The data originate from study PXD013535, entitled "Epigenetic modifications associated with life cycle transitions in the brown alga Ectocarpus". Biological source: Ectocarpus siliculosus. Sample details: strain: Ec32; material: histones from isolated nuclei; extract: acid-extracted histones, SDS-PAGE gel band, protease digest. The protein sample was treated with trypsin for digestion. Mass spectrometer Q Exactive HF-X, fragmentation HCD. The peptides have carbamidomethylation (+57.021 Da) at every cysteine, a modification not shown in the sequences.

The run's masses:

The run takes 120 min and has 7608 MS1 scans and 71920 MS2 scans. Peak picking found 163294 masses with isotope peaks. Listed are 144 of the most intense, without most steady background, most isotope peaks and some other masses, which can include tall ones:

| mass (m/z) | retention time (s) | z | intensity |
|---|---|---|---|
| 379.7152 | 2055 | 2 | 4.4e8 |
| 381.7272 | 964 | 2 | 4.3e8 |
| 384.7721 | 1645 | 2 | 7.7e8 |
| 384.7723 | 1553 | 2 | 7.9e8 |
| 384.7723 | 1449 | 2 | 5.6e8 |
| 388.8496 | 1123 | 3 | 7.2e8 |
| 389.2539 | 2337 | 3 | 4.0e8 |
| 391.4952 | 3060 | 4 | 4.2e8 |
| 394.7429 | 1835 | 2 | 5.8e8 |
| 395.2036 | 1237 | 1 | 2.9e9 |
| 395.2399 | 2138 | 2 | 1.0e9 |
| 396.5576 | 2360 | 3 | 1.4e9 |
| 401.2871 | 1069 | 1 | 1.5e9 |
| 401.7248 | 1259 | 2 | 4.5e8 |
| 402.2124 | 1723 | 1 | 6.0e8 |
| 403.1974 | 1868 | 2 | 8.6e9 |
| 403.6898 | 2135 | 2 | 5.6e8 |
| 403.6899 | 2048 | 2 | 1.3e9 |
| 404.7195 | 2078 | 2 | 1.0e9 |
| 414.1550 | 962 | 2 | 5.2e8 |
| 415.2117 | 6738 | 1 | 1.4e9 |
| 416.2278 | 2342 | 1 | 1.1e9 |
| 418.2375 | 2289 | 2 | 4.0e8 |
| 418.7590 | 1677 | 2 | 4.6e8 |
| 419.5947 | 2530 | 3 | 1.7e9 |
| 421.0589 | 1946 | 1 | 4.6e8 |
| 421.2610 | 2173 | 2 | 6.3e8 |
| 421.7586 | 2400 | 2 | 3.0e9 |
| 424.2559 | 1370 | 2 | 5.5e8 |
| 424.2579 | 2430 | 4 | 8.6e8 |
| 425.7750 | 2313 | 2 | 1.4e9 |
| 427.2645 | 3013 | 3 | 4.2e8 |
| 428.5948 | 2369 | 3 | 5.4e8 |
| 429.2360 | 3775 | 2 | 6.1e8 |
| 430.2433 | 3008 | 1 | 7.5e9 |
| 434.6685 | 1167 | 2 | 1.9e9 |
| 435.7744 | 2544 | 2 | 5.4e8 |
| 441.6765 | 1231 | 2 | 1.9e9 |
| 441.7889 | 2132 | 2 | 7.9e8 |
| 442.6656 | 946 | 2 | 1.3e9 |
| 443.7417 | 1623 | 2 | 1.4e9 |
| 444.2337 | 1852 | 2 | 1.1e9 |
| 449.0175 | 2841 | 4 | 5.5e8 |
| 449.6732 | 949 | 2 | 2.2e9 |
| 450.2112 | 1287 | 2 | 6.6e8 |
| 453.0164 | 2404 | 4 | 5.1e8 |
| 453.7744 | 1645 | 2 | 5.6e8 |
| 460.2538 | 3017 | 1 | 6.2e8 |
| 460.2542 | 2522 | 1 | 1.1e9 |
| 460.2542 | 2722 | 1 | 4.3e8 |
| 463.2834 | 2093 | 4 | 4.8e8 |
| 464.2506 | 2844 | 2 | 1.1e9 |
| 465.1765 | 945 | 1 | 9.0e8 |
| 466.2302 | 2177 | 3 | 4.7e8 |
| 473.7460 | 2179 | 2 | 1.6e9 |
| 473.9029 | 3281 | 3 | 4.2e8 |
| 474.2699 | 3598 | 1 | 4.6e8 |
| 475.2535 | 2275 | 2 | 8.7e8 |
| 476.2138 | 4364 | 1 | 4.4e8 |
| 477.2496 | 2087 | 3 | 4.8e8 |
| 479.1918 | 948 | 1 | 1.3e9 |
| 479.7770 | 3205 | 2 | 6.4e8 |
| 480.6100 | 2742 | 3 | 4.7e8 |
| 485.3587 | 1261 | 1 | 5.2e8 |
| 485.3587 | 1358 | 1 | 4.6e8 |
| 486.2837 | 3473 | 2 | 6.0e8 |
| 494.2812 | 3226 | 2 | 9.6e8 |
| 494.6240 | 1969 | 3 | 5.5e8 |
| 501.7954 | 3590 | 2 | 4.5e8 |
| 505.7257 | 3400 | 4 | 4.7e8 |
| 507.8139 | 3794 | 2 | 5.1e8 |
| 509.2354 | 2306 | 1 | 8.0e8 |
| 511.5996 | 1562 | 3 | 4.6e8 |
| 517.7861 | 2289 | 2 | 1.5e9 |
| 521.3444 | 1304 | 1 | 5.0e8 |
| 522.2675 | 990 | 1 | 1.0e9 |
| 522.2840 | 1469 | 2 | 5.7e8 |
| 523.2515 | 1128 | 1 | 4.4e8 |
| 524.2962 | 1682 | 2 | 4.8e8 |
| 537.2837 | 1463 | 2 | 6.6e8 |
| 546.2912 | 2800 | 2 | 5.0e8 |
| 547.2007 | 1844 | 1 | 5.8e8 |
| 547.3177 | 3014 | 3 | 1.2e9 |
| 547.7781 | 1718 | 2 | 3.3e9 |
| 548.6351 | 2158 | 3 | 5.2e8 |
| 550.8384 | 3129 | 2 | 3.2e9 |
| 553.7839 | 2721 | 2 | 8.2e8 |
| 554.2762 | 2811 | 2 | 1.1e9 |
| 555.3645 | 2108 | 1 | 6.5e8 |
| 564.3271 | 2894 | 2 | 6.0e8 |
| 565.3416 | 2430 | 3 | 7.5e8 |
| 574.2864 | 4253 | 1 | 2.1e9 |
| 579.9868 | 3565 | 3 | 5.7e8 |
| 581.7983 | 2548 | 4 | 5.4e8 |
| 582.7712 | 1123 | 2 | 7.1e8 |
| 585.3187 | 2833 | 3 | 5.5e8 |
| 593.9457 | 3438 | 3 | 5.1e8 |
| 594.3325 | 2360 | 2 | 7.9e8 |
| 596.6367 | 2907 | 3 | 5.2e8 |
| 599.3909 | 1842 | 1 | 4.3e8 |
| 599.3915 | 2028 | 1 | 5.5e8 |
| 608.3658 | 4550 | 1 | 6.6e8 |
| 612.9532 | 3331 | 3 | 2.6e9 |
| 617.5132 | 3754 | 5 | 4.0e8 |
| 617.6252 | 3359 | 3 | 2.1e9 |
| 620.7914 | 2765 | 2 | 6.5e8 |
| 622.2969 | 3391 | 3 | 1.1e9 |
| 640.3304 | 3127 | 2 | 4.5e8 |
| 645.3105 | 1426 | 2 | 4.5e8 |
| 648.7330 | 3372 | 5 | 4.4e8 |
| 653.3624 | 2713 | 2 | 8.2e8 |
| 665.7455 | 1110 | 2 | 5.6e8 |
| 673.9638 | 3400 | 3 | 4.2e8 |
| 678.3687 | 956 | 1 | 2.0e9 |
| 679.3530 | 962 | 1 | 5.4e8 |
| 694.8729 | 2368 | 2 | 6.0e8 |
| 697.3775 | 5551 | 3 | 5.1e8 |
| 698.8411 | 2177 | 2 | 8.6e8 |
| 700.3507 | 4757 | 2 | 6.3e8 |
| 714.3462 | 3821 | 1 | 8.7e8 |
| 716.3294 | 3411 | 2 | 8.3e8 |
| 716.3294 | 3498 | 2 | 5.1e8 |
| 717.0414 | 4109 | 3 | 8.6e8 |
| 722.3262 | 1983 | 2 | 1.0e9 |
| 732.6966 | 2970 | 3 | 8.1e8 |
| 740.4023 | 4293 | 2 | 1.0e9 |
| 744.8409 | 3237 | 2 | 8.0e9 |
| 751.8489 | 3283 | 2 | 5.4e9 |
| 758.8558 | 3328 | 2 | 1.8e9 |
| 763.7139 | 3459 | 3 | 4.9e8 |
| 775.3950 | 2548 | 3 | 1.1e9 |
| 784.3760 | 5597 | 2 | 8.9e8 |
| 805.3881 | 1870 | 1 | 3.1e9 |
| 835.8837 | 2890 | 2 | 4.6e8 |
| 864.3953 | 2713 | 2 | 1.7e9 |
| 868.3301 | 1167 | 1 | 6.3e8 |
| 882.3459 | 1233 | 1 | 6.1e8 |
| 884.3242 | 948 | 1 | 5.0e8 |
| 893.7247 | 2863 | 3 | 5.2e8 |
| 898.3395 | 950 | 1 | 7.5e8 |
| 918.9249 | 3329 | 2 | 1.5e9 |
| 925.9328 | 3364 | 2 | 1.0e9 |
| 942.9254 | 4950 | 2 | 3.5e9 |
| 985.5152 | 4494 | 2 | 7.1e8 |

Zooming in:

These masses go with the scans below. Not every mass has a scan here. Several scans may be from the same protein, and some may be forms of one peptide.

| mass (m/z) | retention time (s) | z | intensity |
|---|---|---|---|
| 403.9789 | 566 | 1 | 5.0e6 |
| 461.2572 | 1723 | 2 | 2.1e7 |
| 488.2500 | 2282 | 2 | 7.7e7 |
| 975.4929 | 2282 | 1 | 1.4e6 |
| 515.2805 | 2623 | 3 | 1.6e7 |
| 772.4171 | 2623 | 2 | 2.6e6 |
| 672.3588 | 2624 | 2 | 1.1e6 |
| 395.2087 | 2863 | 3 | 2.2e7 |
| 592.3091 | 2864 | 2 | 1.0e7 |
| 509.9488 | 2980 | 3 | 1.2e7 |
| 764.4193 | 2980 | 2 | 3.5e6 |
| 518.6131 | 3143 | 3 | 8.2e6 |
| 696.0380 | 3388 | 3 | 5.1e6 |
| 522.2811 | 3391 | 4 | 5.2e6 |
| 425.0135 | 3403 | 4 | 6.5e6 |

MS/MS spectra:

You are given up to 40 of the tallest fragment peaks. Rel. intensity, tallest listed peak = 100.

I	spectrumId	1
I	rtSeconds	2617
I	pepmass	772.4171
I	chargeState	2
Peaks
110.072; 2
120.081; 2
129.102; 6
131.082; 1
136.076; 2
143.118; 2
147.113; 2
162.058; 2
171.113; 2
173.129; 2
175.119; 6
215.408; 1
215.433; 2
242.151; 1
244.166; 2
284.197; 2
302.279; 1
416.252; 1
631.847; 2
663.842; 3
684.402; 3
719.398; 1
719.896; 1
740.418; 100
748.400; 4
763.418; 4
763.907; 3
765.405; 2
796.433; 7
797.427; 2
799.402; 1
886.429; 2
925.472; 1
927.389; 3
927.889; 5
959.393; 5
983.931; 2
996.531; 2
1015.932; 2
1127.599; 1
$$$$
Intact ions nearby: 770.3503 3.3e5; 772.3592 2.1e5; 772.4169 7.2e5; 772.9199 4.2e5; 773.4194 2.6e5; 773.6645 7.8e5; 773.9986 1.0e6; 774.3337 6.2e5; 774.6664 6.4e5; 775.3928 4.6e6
Ions assigned:
740.418 precursor-CH4SO^2+
796.433 b8
175.119 y1
763.418 precursor-H2O^2+
748.400 y6
684.402 y6-CH4SO
663.842 y12-NH3^2+
763.907 precursor-NH3^2+
173.129 a2
719.896 y13-H2O^2+
925.472 b9
Sequence: SLPVRAGDEVM[Oxidation]VVR (toss-up, 60%)

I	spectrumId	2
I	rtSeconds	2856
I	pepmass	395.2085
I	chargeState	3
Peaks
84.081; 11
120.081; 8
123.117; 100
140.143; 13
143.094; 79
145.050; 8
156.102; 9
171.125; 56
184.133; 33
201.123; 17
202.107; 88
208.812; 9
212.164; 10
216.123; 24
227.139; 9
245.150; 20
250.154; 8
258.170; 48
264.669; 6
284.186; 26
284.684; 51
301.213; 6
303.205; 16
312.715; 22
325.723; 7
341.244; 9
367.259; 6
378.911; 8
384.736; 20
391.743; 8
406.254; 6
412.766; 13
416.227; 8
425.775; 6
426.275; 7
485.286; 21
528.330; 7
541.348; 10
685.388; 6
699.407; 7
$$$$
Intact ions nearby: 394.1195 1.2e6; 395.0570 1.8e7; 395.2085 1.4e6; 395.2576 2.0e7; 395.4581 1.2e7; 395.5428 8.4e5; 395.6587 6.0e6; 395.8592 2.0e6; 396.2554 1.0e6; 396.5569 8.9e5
Ions assigned:
201.123 a2
84.081 immonium K-NH3
120.081 immonium F
Sequence: DLFEKYNVR (toss-up, 60%)

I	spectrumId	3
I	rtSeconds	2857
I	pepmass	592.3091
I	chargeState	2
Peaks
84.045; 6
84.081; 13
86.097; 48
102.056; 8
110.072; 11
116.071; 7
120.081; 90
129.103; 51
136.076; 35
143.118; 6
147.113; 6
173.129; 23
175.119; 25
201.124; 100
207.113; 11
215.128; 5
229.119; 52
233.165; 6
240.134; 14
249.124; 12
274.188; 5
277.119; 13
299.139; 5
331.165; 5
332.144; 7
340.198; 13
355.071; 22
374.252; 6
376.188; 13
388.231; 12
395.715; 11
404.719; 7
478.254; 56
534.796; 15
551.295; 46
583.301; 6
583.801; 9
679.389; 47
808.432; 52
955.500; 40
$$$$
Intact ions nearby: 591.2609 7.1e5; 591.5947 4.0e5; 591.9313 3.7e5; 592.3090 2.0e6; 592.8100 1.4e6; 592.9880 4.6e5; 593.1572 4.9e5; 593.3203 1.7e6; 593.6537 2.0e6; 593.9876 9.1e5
Ions assigned:
201.124 a2
120.081 immonium F
478.254 y7^2+
808.432 y6
229.119 b2
86.097 immonium L/I
679.389 y5
551.295 y4
955.500 y7
136.076 immonium Y
175.119 y1
534.796 y8^2+
340.198 y5^2+
84.081 immonium K-NH3
277.119 int. FE
376.188 b3
388.231 y3
249.124 int. FE-CO
395.715 y6-H2O^2+
583.801 precursor-NH3^2+
102.056 immonium E
404.719 y6^2+
583.301 precursor-H2O^2+
84.045 immonium E-H2O
274.188 y2
Sequence: DLFEKYNVR (near certain, 99%)

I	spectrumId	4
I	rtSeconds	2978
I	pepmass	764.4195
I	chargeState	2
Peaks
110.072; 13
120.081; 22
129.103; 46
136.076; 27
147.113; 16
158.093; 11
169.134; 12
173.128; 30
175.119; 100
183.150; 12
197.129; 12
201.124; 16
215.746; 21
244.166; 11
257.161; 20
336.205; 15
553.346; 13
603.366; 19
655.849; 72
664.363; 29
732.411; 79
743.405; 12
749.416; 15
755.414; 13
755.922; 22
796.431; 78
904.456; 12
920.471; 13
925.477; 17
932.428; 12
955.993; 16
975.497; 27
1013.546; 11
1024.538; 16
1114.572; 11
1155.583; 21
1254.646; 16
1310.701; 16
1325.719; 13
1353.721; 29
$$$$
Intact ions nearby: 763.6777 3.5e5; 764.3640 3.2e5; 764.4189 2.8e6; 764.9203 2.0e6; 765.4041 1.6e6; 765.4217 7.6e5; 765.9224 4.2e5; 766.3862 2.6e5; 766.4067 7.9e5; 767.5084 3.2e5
Ions assigned:
175.119 y1
732.411 y6
796.431 b8
655.849 y12-NH3^2+
173.128 a2
1353.721 b13
664.363 y12^2+
975.497 y9
755.922 precursor-H2O^2+ 13C
1155.583 b11
257.161 y2-NH3
603.366 y5
925.477 b9
1310.701 y12-NH3
1024.538 b10
201.124 b2
1254.646 b12
755.414 precursor-H2O^2+
1325.719 a13
553.346 b5
904.456 y8
197.129 int. PV
169.134 int. PV-CO
158.093 y1-NH3
1114.572 y10-NH3
Sequence: SLPVRAGDEVMVVR (near certain, 99%)

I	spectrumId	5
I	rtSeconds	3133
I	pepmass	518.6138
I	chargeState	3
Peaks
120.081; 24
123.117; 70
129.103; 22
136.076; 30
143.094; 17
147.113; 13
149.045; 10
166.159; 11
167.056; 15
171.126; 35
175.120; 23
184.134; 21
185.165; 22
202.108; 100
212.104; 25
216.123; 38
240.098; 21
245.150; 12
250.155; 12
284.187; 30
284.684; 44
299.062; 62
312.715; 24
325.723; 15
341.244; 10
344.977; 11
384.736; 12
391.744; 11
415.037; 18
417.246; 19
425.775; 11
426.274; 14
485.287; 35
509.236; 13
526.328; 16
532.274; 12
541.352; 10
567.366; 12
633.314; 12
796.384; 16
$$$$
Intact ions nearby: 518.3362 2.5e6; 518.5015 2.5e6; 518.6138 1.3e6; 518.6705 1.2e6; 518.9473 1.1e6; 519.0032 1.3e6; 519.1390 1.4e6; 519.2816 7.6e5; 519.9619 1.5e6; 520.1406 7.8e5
Ions assigned:
120.081 immonium F
185.165 a2
129.103 y1-H2O
147.113 y1
633.314 y5-H2O
Sequence: VLM[Oxidation]SAGLSKDLFEK (toss-up, 60%)

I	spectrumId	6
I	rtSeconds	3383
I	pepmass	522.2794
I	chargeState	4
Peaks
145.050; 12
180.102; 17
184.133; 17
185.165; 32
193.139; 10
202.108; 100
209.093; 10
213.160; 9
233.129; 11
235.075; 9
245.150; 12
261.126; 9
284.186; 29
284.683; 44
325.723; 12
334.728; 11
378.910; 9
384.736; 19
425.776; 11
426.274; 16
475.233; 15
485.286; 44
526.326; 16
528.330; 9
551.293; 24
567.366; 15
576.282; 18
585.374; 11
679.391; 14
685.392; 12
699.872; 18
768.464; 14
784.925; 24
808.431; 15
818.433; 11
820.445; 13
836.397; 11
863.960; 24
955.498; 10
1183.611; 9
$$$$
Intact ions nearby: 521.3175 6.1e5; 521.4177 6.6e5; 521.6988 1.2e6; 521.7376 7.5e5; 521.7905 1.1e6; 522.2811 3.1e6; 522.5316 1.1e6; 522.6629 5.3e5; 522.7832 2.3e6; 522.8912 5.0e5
Against scan 3, the neutral mass is about 902.48 Da heavier. Shared peaks include that scan's y4, y5, y6 and y7.
Ions assigned:
185.165 a2
551.293 y4
863.960 y15^2+
784.925 y13^2+
699.872 y11^2+
808.431 y6
679.391 y5
820.445 y14^2+
955.498 y7
213.160 b2
1183.611 y9
Sequence: VLM[Oxidation]SAGLSKDLFEKYNVR (near certain, 99%)

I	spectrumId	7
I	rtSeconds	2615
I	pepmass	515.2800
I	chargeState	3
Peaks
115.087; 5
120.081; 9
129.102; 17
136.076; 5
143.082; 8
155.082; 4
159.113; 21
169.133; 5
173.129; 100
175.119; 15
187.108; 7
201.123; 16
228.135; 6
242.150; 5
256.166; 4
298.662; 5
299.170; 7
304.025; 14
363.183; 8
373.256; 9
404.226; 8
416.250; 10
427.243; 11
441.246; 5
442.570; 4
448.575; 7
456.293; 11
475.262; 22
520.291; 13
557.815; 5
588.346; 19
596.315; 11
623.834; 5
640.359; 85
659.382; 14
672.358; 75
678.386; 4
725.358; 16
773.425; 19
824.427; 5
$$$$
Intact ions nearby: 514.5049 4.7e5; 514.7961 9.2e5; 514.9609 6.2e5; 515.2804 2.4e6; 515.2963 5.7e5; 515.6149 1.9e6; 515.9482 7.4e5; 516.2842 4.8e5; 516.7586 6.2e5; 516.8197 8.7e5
Against scan 4, the neutral mass is about 15.99 Da heavier. Recurring here: that scan's b2 and y1. Shifted by that mass, divided by the ion's charge: that scan's y12^2+ to 672.358.
Ions assigned:
173.129 a2
640.359 y12-CH4SO^2+
672.358 y12^2+
201.123 b2
175.119 y1
520.291 y4
596.315 int. PVRAGD
456.293 y4-CH4SO
373.256 y3
448.575 y12^3+
623.834 y11^2+
Sequence: SLPVRAGDEVM[Oxidation]VVR (very likely, 90%)
Probably co-isolated: AALNALASAAR [z=2] - b2 143.082, b3 256.166, y4 404.226, b5 441.246, y5 475.262, y6 588.346, y7 659.382, y8 773.425

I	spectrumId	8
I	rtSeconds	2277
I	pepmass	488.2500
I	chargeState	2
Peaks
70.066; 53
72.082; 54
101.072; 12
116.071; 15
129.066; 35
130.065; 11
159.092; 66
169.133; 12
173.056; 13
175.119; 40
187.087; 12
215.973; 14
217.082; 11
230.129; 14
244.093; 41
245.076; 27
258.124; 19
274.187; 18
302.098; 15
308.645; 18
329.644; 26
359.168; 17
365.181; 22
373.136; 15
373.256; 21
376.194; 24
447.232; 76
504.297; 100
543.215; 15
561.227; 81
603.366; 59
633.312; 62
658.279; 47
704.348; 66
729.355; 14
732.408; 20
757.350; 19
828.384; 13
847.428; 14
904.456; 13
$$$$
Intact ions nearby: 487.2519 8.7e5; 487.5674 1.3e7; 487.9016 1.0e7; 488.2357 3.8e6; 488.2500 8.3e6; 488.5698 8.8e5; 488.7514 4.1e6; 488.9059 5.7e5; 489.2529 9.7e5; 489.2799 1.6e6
Against scan 4, the neutral mass is about 552.34 Da lighter. Recurring here: that scan's y1, y5, y6 and y8. Moved by the same mass: scan 4's b8 to 244.093 (b3 here), b9 to 373.136 (b4 here).
Ions assigned:
504.297 y4
603.366 y5
72.082 immonium V
244.093 b3
175.119 y1
129.066 b2
373.256 y3
732.408 y6
274.187 y2
373.136 b4
302.098 int. GDE
847.428 y7
904.456 y8
101.072 a2
Sequence: AGDEVMVVR (near certain, 99%)

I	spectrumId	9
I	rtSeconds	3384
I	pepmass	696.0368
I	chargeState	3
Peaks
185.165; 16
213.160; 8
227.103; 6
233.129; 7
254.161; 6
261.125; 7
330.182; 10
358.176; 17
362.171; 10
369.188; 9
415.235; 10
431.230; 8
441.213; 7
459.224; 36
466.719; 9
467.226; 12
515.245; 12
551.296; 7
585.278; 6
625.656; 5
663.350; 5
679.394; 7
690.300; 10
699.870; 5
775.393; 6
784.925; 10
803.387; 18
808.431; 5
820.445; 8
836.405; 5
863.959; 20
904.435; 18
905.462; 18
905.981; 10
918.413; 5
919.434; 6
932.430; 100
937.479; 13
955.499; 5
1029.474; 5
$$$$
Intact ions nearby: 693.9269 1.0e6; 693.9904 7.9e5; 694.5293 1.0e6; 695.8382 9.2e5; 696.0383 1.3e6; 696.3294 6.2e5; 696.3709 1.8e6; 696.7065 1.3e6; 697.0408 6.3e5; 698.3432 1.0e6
Same neutral mass as scan 6, in a different charge state and at about the same time. Shared peaks include that scan's y4, y5, y6, y7, y11^2+, y13^2+, y14^2+ and y15^2+.
Ions assigned:
863.959 y15^2+
185.165 a2
937.479 y16^2+
784.925 y13^2+
213.160 b2
820.445 y14^2+
679.394 y5
551.296 y4
808.431 y6
955.499 y7
699.870 y11^2+
Sequence: VLM[Oxidation]SAGLSKDLFEKYNVR (near certain, 99%)

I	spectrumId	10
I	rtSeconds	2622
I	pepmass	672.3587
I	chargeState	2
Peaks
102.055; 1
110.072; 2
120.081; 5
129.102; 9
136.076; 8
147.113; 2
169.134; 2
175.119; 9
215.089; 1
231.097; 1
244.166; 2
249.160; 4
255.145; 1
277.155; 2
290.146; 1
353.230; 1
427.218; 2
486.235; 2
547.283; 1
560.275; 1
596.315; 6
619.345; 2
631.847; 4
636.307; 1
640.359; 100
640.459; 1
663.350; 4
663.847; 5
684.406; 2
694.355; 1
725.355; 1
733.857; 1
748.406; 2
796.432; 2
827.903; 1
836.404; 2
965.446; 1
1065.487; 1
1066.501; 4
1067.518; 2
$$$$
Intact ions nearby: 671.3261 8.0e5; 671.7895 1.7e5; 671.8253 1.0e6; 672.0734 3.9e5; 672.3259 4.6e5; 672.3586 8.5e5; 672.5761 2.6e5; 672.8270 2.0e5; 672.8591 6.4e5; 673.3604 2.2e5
Ions assigned:
640.359 precursor-CH4SO^2+
175.119 y1
596.315 b6
663.847 precursor-NH3^2+
663.350 precursor-H2O^2+
684.406 y6-CH4SO
748.406 y6
486.235 b9^2+
169.134 a2
290.146 b6-NH3^2+
725.355 b7
353.230 b3
102.055 immonium E
Sequence: PVRAGDEVM[Oxidation]VVR (likely, 75%)

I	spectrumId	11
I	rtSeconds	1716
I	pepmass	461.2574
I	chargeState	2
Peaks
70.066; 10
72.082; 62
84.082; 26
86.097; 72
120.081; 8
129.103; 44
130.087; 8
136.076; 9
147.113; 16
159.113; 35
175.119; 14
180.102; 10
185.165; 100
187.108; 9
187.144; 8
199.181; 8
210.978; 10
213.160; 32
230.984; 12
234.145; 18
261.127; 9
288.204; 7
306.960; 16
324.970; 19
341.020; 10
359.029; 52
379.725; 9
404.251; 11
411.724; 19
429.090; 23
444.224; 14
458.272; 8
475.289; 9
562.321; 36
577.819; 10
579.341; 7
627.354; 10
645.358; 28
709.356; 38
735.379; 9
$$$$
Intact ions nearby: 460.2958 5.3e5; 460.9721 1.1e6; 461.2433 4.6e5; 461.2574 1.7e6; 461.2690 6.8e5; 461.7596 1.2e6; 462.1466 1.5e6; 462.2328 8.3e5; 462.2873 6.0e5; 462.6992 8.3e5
Ions assigned:
185.165 a2
86.097 immonium L/I
72.082 immonium V
129.103 y1-H2O
709.356 y7
562.321 y6
213.160 b2
645.358 y7-CH4SO
84.082 immonium K-NH3
411.724 y8^2+
234.145 y2
147.113 y1
404.251 y4
475.289 y5
379.725 y8-CH4SO^2+
261.127 int. LM[Oxidation]
130.087 y1-NH3
Sequence: VLM[Oxidation]SAGLSK (near certain, 99%)

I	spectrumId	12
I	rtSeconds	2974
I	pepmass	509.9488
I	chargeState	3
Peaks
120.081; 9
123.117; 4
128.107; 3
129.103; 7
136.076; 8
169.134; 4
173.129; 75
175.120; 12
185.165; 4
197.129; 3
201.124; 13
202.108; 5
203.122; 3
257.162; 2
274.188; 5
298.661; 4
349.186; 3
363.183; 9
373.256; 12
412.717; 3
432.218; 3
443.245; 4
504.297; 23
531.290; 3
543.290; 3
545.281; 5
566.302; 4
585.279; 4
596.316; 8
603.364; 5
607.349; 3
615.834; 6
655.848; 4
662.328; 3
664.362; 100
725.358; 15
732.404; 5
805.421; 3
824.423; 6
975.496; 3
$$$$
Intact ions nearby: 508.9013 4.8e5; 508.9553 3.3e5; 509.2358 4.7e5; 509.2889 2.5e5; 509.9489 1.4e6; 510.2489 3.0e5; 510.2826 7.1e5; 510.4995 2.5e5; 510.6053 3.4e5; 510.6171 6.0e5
Same neutral mass as scan 4, in a different charge state and at about the same time. Shared peaks include that scan's b2, y1, y5, y6, y9 and y12^2+.
Ions assigned:
664.362 y12^2+
173.129 a2
504.297 y4
201.124 b2
175.120 y1
373.256 y3
596.316 int. PVRAGD
615.834 y11^2+
274.188 y2
732.404 y6
603.364 y5
655.848 y12-NH3^2+
169.134 int. PV-CO
566.302 y10^2+
443.245 y12^3+
197.129 int. PV
975.496 y9
257.162 y2-NH3
Sequence: SLPVRAGDEVMVVR (near certain, 99%)

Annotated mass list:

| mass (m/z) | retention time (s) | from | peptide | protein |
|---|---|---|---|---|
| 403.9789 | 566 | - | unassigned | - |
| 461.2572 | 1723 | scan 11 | VLM[Oxidation]SAGLSK | 50S ribosomal protein L24, chloroplastic (D7G8N0) |
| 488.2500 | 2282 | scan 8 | AGDEVMVVR | 50S ribosomal protein L24, chloroplastic (D7G8N0) |
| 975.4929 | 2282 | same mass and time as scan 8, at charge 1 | AGDEVMVVR | 50S ribosomal protein L24, chloroplastic (D7G8N0) |
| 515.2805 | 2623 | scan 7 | SLPVRAGDEVM[Oxidation]VVR | 50S ribosomal protein L24, chloroplastic (D7G8N0) |
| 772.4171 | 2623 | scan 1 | SLPVRAGDEVM[Oxidation]VVR (uncertain) | 50S ribosomal protein L24, chloroplastic (D7G8N0), if the peptide is right |
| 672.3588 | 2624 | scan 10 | PVRAGDEVM[Oxidation]VVR (uncertain) | 50S ribosomal protein L24, chloroplastic (D7G8N0), if the peptide is right |
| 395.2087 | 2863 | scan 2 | DLFEKYNVR (uncertain) | 50S ribosomal protein L24, chloroplastic (D7G8N0), if the peptide is right |
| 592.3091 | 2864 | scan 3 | DLFEKYNVR | 50S ribosomal protein L24, chloroplastic (D7G8N0) |
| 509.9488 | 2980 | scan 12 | SLPVRAGDEVMVVR | 50S ribosomal protein L24, chloroplastic (D7G8N0) |
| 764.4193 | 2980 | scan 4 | SLPVRAGDEVMVVR | 50S ribosomal protein L24, chloroplastic (D7G8N0) |
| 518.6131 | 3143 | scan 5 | VLM[Oxidation]SAGLSKDLFEK (uncertain) | 50S ribosomal protein L24, chloroplastic (D7G8N0), if the peptide is right |
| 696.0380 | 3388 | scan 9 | VLM[Oxidation]SAGLSKDLFEKYNVR | 50S ribosomal protein L24, chloroplastic (D7G8N0) |
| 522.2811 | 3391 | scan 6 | VLM[Oxidation]SAGLSKDLFEKYNVR | 50S ribosomal protein L24, chloroplastic (D7G8N0) |
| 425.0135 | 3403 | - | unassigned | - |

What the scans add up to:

- Scans 3, 4, 6, 7, 8, 9, 11 and 12: 5 peptides of 50S ribosomal protein L24, chloroplastic (Esi_0091_0005, D7G8N0). These scans cover residues 54-85 of its 171 residues. Scans 1, 2, 5 and 10 may belong here too.